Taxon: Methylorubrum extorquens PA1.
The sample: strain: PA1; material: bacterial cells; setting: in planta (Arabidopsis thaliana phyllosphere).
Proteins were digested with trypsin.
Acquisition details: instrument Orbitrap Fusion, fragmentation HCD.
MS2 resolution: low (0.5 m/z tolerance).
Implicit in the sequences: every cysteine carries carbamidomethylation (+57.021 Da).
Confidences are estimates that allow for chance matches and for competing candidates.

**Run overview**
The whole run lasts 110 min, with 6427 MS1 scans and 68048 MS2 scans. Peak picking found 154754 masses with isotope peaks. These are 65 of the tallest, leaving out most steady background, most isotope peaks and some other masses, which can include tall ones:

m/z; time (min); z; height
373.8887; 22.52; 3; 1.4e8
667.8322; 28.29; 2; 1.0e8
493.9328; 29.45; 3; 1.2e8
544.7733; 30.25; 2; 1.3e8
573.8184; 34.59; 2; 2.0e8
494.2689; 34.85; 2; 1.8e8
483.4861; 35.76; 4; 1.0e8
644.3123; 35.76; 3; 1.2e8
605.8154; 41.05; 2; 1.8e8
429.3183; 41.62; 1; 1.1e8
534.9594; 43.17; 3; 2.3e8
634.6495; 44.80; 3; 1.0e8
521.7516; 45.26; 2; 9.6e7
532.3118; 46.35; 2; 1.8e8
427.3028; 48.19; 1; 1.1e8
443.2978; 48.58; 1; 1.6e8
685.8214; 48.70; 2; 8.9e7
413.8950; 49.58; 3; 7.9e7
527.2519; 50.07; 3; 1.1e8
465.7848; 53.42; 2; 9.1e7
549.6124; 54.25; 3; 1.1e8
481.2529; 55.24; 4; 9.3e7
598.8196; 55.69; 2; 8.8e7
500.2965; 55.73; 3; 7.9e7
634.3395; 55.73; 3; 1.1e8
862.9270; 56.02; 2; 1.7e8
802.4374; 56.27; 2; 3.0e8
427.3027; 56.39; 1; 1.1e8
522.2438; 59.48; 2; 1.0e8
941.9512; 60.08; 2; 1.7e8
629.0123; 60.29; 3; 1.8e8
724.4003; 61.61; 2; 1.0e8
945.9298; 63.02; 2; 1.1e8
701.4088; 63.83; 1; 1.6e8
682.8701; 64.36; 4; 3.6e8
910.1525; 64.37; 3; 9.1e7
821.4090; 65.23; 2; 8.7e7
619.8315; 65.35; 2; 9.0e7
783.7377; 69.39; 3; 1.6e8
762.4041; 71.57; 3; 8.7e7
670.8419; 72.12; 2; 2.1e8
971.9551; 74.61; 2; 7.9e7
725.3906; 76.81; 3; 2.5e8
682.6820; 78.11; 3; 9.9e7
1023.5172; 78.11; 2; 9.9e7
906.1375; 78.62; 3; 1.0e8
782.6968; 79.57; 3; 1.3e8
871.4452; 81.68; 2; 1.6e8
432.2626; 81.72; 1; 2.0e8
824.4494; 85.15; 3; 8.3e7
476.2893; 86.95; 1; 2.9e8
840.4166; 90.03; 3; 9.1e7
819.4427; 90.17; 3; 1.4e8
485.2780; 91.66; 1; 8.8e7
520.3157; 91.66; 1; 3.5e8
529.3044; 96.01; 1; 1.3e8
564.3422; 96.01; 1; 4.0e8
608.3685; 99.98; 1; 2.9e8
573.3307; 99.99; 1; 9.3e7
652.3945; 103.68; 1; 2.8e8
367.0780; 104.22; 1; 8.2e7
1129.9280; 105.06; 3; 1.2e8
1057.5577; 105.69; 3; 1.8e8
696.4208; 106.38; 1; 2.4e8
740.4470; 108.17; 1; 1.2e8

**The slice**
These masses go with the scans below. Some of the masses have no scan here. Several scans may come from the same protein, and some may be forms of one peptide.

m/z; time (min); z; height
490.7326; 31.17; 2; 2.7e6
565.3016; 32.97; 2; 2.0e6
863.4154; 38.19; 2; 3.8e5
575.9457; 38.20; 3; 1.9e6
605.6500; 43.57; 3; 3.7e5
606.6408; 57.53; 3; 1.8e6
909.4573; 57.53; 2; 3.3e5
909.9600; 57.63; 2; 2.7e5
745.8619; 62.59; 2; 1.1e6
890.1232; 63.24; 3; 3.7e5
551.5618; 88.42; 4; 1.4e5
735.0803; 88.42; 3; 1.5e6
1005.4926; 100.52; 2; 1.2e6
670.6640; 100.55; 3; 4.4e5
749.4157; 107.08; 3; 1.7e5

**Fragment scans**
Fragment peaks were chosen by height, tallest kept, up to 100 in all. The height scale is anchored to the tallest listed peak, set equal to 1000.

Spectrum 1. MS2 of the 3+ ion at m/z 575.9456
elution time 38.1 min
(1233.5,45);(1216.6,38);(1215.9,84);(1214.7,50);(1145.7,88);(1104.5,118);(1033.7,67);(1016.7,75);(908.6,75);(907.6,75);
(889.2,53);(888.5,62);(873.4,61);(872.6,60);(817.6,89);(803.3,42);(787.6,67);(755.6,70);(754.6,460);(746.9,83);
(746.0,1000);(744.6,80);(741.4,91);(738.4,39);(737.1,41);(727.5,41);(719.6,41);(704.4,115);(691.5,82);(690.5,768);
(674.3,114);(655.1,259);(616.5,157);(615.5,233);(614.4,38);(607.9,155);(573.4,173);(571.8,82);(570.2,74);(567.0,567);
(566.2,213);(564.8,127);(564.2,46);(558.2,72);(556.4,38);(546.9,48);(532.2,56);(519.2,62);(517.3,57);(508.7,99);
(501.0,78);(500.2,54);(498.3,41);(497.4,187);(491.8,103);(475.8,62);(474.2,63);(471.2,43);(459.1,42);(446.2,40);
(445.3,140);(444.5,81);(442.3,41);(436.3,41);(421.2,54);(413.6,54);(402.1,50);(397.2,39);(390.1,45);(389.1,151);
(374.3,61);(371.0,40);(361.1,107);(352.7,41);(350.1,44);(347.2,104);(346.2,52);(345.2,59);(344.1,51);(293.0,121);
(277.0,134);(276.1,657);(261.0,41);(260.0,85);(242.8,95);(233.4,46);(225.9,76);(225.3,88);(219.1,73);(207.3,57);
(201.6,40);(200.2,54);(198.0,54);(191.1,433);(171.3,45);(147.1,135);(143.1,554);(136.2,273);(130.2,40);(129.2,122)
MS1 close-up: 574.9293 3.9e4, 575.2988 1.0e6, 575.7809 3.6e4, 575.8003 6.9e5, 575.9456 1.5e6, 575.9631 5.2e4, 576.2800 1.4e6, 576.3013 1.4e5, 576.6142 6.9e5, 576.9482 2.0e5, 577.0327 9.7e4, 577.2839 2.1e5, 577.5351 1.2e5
Candidates:
1) SMQAYEQALKGQDTR (firm)
Protein: Protein HflC (BK022_00530, A0A1S1P5Q4, Methylorubrum extorquens)
Peak annotations: y12^2 690.5, y2 276.1, b10-H2O^2 567.0, y13^2 754.6, a2 191.1, imm(Y) 136.2, y11^2 655.1, y10^2 573.4, y6 704.4, b3 347.2, y9^2 508.7, y7 817.6, y10 1145.7, y9 1016.7, b2 219.1, y8 888.5, y4 519.2

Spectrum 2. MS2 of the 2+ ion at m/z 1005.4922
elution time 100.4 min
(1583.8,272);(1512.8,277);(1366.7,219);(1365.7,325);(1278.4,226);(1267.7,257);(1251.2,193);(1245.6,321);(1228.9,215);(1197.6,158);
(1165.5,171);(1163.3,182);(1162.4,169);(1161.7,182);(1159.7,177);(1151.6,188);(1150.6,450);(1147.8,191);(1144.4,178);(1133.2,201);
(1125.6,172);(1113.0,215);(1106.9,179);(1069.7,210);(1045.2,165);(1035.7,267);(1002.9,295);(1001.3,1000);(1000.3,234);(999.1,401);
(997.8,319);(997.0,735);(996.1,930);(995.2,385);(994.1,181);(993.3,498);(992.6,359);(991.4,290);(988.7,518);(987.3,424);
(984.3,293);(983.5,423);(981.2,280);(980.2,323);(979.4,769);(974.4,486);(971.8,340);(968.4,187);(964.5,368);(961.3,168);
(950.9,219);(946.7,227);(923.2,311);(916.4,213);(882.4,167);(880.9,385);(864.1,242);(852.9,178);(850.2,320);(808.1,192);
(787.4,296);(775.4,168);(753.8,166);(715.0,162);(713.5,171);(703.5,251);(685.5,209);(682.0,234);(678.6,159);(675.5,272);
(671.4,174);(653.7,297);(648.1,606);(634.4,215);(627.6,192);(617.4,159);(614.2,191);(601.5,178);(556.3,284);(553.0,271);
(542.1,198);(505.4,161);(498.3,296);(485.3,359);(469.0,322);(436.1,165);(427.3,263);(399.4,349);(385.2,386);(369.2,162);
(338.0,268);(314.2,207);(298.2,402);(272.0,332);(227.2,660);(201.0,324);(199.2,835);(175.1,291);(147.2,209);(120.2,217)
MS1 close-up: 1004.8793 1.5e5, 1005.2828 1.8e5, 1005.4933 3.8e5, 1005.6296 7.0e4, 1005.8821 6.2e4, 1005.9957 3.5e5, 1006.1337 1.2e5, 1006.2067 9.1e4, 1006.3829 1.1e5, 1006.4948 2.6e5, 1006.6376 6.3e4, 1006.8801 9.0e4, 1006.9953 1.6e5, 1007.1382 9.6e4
Candidates:
1) ILAEAFSQDANFFAFYR (firm)
Protein: Protein HflC (BK022_00530, A0A1S1P5Q4, Methylorubrum extorquens)
Peak annotations: a2 199.2, b2 227.2, y9 1150.6, b3 298.2, y7 964.5, y3 485.3, y11 1365.7, b5 498.3, y1 175.1, y4 556.3, y12 1512.8, y13 1583.8, y8 1035.7, b4 427.3, y5 703.5, y11 13C 1366.7, imm(F) 120.2, y5-H2O 685.5, y9 13C 1151.6, a6 617.4

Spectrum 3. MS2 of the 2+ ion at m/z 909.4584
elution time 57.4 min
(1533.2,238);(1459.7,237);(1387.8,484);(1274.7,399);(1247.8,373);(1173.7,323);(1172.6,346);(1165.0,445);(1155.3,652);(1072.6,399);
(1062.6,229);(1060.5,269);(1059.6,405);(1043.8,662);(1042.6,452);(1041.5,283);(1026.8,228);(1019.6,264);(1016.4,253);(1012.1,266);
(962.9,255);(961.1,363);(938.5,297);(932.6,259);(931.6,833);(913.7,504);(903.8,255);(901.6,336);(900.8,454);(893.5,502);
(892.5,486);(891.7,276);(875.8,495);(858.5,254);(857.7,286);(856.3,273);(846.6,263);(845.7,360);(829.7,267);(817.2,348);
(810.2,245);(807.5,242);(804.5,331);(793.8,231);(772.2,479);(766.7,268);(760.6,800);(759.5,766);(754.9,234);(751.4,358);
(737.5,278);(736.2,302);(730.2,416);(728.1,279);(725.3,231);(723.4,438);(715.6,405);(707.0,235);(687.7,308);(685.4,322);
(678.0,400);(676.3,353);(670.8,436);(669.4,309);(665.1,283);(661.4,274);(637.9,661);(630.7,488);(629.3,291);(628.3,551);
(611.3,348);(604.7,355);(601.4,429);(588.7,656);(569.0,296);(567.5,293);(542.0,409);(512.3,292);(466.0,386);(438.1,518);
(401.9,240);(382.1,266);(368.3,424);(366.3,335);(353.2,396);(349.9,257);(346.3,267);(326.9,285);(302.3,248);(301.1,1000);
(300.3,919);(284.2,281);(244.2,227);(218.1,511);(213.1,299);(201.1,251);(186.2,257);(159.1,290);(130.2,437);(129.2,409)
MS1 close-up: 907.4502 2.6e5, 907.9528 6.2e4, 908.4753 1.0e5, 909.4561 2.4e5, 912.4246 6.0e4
Candidates:
1) ADLMNTIQEDVNKQAK (firm)
Protein: Protein HflC (BK022_00530, A0A1S1P5Q4, Methylorubrum extorquens)
Peak annotations: b3 300.3, y8 931.6, b7 759.5, y2 218.1, y12 1387.8, p-H2O^2 900.8, y1-H2O 129.2, y9 1059.6, y10 1172.6, y10 13C 1173.7, y6 687.7, a2 159.1, y9 13C 1060.5, y3 346.3, y8 13C 932.6, y14-H2O^2 807.5

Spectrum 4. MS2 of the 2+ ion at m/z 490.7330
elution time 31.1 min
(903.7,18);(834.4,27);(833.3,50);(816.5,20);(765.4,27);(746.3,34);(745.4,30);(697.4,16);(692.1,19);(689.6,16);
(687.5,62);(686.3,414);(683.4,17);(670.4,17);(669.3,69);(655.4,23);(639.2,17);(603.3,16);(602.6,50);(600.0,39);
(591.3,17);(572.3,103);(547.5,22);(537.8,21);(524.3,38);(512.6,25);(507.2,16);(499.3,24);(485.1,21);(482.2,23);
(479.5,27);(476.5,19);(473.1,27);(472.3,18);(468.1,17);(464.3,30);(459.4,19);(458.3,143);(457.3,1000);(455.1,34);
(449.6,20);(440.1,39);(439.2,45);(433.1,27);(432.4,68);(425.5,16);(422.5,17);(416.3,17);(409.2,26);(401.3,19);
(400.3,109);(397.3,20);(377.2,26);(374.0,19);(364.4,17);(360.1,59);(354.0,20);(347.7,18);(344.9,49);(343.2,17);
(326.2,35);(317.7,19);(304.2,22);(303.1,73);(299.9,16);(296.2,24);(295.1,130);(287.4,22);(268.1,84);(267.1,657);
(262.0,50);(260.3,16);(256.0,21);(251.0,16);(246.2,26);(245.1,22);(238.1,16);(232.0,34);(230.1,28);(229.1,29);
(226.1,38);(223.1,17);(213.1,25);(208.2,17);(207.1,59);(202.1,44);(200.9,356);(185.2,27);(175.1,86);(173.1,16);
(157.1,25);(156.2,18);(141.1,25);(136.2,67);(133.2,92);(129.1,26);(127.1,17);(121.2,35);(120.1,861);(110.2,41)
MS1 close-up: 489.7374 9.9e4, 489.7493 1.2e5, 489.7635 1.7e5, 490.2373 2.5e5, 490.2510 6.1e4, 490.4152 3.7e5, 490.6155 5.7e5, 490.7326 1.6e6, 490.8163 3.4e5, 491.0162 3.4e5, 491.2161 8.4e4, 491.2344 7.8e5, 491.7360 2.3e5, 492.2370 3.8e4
Candidates:
1) FFNDPQGR (firm)
Protein: Protein HflC (BK022_00530, A0A1S1P5Q4, Methylorubrum extorquens)
Peak annotations: y4 457.3, a2 267.1, y6 686.3, y4 13C 458.3, b2 295.1, y5 572.3, y1 175.1, y6-NH3 669.3, y6 13C 687.5, y3 360.1, y7 833.3, b4 524.3, y2 232.0, y7 13C 834.4, b3 409.2, y6-NH3 13C 670.4

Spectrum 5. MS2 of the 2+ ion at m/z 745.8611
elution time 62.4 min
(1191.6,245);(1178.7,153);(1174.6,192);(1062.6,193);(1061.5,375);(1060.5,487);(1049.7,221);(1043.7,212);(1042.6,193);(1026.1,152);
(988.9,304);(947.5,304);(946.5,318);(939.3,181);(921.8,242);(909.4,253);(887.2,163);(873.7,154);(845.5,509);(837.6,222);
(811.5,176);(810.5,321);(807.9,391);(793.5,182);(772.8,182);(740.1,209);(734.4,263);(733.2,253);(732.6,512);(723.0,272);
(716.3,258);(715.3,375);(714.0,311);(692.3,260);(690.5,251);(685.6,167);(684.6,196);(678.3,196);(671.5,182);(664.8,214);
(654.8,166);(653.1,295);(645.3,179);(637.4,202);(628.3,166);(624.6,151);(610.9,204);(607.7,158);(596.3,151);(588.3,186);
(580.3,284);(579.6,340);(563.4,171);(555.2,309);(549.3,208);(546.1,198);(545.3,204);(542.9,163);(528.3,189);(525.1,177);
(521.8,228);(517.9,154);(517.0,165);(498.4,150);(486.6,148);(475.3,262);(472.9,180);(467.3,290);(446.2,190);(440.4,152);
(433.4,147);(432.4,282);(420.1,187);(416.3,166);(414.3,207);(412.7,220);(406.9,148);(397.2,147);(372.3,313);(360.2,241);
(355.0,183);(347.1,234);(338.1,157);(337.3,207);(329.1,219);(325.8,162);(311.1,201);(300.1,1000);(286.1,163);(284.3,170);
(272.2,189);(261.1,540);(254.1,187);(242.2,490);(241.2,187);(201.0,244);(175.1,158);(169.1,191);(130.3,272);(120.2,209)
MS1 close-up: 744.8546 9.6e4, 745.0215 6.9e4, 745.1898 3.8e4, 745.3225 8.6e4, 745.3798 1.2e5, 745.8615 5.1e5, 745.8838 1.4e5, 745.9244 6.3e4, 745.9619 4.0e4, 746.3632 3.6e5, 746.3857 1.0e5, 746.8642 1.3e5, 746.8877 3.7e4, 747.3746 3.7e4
Against scan 3, this peptide measures about 327.19 Da lighter. Recurring here: that scan's b3. Moved by the same mass: that scan's y6 to 360.2 (y3 here), y9 to 732.6 (y6 here), y10 to 845.5 (y7 here), y12 to 1060.5 (y9 here).
Candidates:
1) ADLMNTIQEDVNK (firm)
Protein: Protein HflC (BK022_00530, A0A1S1P5Q4, Methylorubrum extorquens)
Peak annotations: b3 300.1, y2 261.1, y6 732.6, y7 845.5, y9 1060.5, y9 13C 1061.5, y8 946.5, y4 475.3, y10 1191.6, y3 360.2, b5 545.3, b2-H2O 169.1, a3 272.2, b5-NH3 528.3, b6-H2O 628.3

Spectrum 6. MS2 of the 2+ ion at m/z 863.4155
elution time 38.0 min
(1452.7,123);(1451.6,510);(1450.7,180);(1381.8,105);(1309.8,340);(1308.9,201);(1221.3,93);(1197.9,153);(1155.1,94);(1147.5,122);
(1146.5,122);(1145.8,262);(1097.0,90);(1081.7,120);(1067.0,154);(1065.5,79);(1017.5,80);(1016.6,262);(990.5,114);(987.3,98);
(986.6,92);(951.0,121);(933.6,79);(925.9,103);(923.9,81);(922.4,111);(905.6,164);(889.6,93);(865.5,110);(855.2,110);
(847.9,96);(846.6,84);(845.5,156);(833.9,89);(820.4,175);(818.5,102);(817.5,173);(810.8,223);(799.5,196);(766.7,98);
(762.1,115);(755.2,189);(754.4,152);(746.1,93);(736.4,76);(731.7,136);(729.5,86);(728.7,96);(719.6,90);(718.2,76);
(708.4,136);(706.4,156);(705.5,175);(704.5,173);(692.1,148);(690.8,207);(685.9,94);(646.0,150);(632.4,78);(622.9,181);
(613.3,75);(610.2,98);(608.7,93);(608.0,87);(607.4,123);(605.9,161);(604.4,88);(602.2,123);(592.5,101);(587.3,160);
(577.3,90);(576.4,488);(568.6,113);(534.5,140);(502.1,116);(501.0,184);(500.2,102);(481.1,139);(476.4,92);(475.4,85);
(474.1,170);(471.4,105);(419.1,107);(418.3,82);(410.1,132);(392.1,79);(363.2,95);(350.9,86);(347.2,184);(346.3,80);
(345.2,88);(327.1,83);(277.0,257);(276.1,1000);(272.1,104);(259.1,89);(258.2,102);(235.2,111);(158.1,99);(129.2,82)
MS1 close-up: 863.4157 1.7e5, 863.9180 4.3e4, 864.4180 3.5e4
The same neutral mass as scan 1, in a different charge state and at about the same time. Recurring here: scan 1's b3, y2, y6, y7, y9, y10 and y13^2.
Candidates:
1) SMQAYEQALKGQDTR (firm)
Protein: Protein HflC (BK022_00530, A0A1S1P5Q4, Methylorubrum extorquens)
Peak annotations: y2 276.1, y5 576.4, y10 1145.8, y9 1016.6, y7-H2O 799.5, b3 347.2, b13 1450.7, y7 817.5, y6 704.5, y13^2 754.4, y7 13C 818.5, y2-H2O 258.2, y1-NH3 158.1, y5 13C 577.3, b4 418.3, y9 13C 1017.5

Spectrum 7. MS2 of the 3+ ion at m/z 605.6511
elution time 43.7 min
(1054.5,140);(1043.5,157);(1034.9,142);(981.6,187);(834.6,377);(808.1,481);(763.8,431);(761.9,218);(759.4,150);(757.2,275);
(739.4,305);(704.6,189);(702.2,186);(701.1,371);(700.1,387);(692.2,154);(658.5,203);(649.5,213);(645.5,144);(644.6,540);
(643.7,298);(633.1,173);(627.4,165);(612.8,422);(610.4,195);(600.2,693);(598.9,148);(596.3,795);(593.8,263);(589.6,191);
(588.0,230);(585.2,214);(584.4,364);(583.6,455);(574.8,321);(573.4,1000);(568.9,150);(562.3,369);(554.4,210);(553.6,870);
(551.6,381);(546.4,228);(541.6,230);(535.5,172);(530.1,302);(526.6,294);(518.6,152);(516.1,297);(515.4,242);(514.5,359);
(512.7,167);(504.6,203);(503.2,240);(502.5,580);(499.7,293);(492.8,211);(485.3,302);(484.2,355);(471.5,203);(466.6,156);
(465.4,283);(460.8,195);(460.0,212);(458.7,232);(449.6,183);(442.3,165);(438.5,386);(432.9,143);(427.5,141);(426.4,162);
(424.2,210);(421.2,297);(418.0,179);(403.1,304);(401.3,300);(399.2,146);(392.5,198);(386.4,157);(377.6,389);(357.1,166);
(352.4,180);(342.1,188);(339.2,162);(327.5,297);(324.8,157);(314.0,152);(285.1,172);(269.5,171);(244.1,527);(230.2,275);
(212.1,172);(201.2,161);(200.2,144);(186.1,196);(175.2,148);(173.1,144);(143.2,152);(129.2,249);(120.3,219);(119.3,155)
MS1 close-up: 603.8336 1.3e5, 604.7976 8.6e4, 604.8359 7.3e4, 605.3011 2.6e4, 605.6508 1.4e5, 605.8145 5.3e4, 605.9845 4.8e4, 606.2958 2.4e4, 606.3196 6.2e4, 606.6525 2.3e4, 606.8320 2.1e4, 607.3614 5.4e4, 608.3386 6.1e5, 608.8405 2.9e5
Candidates:
1) EATDIRANGDQAATLIR (good)
Protein: Protein HflC (BK022_00530, A0A1S1P5Q4, Methylorubrum extorquens)
Peak annotations: y5 573.4, y4 502.5, y6 644.6, y15^2 808.1, y13^2 700.1, b7-H2O 739.4, y10^2 530.1, y3 401.3, y12^2 643.7, b2 201.2, b10 1043.5, y1 175.2, y6 13C 645.5, a2 173.1

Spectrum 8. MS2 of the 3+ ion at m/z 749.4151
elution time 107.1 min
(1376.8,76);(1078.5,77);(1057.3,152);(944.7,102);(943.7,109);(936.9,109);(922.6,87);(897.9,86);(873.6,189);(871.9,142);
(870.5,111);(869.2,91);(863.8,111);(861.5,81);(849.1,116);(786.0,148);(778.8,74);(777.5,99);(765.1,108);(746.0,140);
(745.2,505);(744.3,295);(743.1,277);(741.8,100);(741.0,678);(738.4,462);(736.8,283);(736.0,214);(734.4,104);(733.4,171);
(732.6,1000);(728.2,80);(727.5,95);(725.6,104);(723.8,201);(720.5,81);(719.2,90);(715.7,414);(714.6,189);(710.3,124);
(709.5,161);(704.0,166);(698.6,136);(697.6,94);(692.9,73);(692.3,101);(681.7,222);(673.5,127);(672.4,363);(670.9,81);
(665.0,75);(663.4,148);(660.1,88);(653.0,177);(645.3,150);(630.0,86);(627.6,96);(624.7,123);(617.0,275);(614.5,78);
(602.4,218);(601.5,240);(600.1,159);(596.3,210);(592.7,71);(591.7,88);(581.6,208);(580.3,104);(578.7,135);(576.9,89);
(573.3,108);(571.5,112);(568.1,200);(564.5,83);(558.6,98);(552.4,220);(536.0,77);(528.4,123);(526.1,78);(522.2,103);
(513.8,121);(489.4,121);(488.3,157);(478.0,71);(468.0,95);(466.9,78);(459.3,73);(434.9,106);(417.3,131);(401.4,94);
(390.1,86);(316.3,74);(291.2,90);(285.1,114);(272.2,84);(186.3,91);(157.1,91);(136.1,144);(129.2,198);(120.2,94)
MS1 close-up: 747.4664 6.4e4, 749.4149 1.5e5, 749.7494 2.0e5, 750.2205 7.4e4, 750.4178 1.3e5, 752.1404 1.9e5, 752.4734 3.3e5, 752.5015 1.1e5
Candidates:
1) [Carbamyl]-IIDPLKFYQAAGTIALANQR (good)
Protein: Protein HflC (BK022_00530, A0A1S1P5Q4, Methylorubrum extorquens)
Peak annotations: y6 672.4, b10^2 617.0, y5 601.5, b9^2 581.6, a1 129.2, y4 488.3, imm(Y) 136.1, y3 417.3, y6 13C 673.5, b7 870.5, y9 943.7, imm(F) 120.2, b1 or y1-H2O 157.1, y13 1376.8

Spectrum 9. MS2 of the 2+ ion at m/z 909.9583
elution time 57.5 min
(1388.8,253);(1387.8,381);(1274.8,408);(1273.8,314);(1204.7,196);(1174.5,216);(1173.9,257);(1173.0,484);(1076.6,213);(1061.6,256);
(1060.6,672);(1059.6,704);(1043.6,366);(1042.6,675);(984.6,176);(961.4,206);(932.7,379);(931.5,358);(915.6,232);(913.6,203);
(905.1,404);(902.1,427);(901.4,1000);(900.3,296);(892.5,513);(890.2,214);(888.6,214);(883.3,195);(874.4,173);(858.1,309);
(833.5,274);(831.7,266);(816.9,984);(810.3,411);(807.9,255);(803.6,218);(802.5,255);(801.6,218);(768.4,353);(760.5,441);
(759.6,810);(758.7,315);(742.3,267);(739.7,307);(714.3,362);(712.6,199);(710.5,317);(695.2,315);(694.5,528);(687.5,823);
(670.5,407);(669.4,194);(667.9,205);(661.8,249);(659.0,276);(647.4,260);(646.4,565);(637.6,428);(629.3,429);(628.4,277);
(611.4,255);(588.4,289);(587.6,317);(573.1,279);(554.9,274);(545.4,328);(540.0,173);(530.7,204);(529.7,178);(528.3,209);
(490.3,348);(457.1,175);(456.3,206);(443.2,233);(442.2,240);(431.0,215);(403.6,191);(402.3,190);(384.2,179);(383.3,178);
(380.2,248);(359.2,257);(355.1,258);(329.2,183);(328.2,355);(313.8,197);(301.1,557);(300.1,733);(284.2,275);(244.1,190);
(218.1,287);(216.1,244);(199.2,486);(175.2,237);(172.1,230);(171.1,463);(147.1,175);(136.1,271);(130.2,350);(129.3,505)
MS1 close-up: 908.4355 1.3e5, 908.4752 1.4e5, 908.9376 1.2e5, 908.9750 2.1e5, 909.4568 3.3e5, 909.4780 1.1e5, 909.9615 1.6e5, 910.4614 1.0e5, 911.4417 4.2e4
Candidates:
1) ADLMNTIQEDVNKQAK with an M+1 precursor (firm)
Protein: Protein HflC (BK022_00530, A0A1S1P5Q4, Methylorubrum extorquens)
Peak annotations: y6 687.5, b7 759.6, b3 300.1, y9 1059.6, b6 646.4, y12^2 694.5, y1-H2O 129.3, b7 13C 760.5, y11^2 637.6, y12 1387.8, y8 931.5, b5 545.4, y11 1273.8, y5 588.4, y2 218.1, b6-H2O 628.4, b6 13C 647.4, y7 802.5, y12 13C 1388.8, b5-NH3 528.3, y9^2 530.7, y8-H2O 913.6, y1 147.1

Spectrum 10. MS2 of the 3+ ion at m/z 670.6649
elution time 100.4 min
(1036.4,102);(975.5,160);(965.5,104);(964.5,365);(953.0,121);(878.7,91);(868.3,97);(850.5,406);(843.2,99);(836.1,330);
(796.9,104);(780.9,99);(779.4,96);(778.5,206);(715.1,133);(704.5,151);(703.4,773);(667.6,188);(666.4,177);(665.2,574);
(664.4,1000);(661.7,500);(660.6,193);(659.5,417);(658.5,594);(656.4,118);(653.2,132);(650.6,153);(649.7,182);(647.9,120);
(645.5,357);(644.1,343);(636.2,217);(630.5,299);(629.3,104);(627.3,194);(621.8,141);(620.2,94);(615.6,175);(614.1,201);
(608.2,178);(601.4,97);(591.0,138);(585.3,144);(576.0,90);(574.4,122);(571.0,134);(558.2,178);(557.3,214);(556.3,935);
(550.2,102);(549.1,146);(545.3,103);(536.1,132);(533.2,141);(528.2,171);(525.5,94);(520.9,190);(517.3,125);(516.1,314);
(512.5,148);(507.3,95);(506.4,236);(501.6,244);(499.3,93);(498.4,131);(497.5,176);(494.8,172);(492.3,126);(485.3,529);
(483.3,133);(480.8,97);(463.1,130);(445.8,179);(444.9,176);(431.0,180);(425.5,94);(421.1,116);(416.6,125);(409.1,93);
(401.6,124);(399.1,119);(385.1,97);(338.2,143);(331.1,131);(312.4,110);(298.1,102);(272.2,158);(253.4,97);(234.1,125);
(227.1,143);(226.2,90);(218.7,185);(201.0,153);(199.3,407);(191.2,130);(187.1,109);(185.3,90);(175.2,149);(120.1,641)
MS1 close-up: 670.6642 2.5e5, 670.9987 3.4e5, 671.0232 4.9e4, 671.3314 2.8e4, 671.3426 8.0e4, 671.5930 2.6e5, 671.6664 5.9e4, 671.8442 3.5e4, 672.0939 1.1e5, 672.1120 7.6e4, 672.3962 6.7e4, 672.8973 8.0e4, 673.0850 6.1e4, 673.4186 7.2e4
Same neutral mass as scan 2, at another charge and at about the same time. Recurring here: that scan's y1, y3, y4, y5 and y7.
Candidates:
1) ILAEAFSQDANFFAFYR (firm)
Protein: Protein HflC (BK022_00530, A0A1S1P5Q4, Methylorubrum extorquens)
Peak annotations: y4 556.3, y5 703.4, imm(F) 120.1, y3 485.3, a2 199.3, y6 850.5, y7 964.5, b6 or b12-H2O^2 645.5, y4 13C 557.3, b8^2 431.0, b9 975.5, y5 13C 704.5, y1 175.2, y2 338.2, y7 13C 965.5, y9^2 576.0

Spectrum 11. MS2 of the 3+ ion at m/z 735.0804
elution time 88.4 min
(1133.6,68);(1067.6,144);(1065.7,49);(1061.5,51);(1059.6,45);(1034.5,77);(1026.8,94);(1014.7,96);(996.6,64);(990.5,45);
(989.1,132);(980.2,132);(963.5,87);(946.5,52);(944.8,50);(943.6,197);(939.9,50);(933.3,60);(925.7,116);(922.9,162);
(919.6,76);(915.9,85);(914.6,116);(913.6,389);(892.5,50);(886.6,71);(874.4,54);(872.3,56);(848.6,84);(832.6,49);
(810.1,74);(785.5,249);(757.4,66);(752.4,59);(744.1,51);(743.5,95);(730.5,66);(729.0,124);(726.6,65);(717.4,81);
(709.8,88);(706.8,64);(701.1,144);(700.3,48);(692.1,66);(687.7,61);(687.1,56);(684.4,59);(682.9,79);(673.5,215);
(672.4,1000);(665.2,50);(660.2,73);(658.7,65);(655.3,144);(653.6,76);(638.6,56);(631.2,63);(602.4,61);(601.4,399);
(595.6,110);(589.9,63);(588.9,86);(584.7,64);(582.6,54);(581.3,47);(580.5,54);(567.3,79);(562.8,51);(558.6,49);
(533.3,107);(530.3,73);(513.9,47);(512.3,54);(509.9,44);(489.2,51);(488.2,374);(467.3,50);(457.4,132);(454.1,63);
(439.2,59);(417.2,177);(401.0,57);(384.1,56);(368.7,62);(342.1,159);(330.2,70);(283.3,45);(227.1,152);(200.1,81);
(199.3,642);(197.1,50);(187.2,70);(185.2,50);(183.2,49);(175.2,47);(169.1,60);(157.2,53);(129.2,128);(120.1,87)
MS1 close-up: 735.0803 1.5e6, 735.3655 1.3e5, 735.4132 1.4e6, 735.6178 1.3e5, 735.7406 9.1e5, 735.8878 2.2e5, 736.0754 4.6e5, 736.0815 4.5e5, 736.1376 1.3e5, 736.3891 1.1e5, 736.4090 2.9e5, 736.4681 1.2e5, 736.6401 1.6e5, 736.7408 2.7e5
Relative to scan 8, the neutral mass is about 43.00 Da lighter. Shared peaks include that scan's y3, y4, y5, y6 and y9. Moved by the same mass, divided by the ion's charge: scan 8's b10^2 to 595.6.
Candidates:
1) IIDPLKFYQAAGTIALANQR (firm)
Protein: Protein HflC (BK022_00530, A0A1S1P5Q4, Methylorubrum extorquens)
Peak annotations: y6 672.4, a2 199.3, y5 601.4, y4 488.2, y7 785.5, y6 13C 673.5, y9 943.6, y3 417.2, b3 342.1, b2 227.1, y11-H2O 1067.6, y6-NH3 655.3, b13-H2O^2 701.1, y18-H2O^2 980.2, y18^2 989.1, b10^2 595.6, y10 1014.7, b13^2 709.8, imm(F) 120.1, y8 886.6, y5 13C 602.4, b4 439.2, y4 13C 489.2, y9 13C 944.8, y1 175.2, b8 990.5

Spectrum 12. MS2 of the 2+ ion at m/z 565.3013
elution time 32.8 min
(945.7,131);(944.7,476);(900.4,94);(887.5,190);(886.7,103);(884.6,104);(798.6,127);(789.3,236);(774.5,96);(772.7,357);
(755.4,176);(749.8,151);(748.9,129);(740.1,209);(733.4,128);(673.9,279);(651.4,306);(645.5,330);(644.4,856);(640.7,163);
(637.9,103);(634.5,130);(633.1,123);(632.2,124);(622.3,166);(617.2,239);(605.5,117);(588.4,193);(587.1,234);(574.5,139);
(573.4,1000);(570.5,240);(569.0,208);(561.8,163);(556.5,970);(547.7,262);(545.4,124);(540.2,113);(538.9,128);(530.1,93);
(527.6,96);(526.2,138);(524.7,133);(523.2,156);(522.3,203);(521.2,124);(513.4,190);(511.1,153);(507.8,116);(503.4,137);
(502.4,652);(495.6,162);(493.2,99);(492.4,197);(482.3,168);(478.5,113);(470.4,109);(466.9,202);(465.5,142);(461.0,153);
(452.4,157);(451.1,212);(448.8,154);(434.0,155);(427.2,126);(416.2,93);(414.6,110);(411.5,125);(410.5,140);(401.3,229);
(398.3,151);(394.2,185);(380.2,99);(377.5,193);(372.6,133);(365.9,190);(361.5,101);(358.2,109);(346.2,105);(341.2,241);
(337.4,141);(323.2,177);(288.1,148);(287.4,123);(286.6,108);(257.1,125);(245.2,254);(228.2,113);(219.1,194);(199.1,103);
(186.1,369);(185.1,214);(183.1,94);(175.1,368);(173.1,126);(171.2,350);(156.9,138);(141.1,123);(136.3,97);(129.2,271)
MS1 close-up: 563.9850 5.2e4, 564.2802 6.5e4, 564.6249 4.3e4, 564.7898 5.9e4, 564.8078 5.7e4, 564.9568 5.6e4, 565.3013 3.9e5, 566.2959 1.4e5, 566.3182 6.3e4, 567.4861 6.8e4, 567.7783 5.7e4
Compared with scan 7, this peptide measures about 685.34 Da lighter. Shared peaks include scan 7's y1, y3, y4, y5 and y6. Moved by the same mass: scan 7's b10 to 358.2 (b4 here).
Candidates:
1) ANGDQAATLIR (firm)
Protein: Protein HflC (BK022_00530, A0A1S1P5Q4, Methylorubrum extorquens)
Peak annotations: y5 573.4, p-H2O^2 556.5, y6 644.4, y4 502.4, y9 944.7, b2 186.1, y1 175.1, y6 13C 645.5, b4-NH3 341.2, y3 401.3, y8 887.5, y2 288.1, y5 13C 574.5, y4 13C 503.4, y9 13C 945.7, b6-NH3 540.2, b4 358.2

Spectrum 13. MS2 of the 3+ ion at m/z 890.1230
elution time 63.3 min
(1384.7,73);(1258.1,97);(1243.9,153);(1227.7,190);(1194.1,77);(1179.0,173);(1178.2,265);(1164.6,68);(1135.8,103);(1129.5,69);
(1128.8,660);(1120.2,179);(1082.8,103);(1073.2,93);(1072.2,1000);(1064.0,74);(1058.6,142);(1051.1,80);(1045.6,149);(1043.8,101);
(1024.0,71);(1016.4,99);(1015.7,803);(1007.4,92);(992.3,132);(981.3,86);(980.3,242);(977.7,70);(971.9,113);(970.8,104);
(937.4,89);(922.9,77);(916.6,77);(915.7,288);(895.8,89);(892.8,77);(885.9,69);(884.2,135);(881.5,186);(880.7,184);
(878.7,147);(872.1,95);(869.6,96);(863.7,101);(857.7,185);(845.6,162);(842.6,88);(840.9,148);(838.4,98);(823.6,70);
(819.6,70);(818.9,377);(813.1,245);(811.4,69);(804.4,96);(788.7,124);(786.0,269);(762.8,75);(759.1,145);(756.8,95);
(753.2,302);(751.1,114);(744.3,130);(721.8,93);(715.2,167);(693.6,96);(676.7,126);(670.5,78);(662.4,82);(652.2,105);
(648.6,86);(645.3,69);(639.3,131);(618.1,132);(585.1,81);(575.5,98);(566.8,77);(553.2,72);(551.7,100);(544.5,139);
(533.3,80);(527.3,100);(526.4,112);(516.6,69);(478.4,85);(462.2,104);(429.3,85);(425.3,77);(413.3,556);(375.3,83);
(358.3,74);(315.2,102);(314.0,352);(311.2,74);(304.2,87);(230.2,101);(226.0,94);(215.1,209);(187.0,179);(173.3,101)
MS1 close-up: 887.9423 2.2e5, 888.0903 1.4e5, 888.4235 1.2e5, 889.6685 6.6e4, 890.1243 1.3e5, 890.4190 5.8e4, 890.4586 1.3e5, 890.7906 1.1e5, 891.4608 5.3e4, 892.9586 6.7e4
Candidates:
1) DVVVILAEANQKQEELRGEGDAER (good)
Protein: Protein HflC (BK022_00530, A0A1S1P5Q4, Methylorubrum extorquens)
Peak annotations: y19^2 1072.2, y18^2 1015.7, y20^2 1128.8, b4 413.3, y22^3 818.9, b3 314.0, y20^3 753.2, y16^2 915.7, y21^3 786.0, y21^2 1178.2, y17^2 980.3, b2 215.1, y22^2 1227.7, a2 187.0, y19^3 or y7-H2O 715.2, y13^2 759.1, p-H2O^3 884.2, b6 639.3, b5 526.4, y2 304.2, y3 375.3, a8 811.4

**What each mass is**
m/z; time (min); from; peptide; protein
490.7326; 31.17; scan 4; FFNDPQGR; Protein HflC (A0A1S1P5Q4)
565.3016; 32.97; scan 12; ANGDQAATLIR; Protein HflC (A0A1S1P5Q4)
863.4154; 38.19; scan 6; SMQAYEQALKGQDTR; Protein HflC (A0A1S1P5Q4)
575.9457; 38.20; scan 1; SMQAYEQALKGQDTR; Protein HflC (A0A1S1P5Q4)
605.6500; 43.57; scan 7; EATDIRANGDQAATLIR; Protein HflC (A0A1S1P5Q4)
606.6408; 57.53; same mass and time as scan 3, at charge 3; ADLMNTIQEDVNKQAK; Protein HflC (A0A1S1P5Q4)
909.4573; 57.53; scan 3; ADLMNTIQEDVNKQAK; Protein HflC (A0A1S1P5Q4)
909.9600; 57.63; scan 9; ADLMNTIQEDVNKQAK with an M+1 precursor; Protein HflC (A0A1S1P5Q4)
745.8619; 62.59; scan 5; ADLMNTIQEDVNK; Protein HflC (A0A1S1P5Q4)
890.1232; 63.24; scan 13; DVVVILAEANQKQEELRGEGDAER; Protein HflC (A0A1S1P5Q4)
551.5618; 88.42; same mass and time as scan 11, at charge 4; IIDPLKFYQAAGTIALANQR; Protein HflC (A0A1S1P5Q4)
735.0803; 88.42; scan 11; IIDPLKFYQAAGTIALANQR; Protein HflC (A0A1S1P5Q4)
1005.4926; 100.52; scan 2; ILAEAFSQDANFFAFYR; Protein HflC (A0A1S1P5Q4)
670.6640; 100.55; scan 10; ILAEAFSQDANFFAFYR; Protein HflC (A0A1S1P5Q4)
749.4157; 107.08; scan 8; [Carbamyl]-IIDPLKFYQAAGTIALANQR; Protein HflC (A0A1S1P5Q4)

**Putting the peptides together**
- Scans 1, 2, 3, 4, 5, 6, 7, 8, 9, 10, 11, 12 and 13: 9 peptides of Protein HflC (BK022_00530, A0A1S1P5Q4, Methylorubrum extorquens). These scans cover residues 101-120, 147-162, 197-213, 219-242, 245-276 and 288-295 of its 316 residues.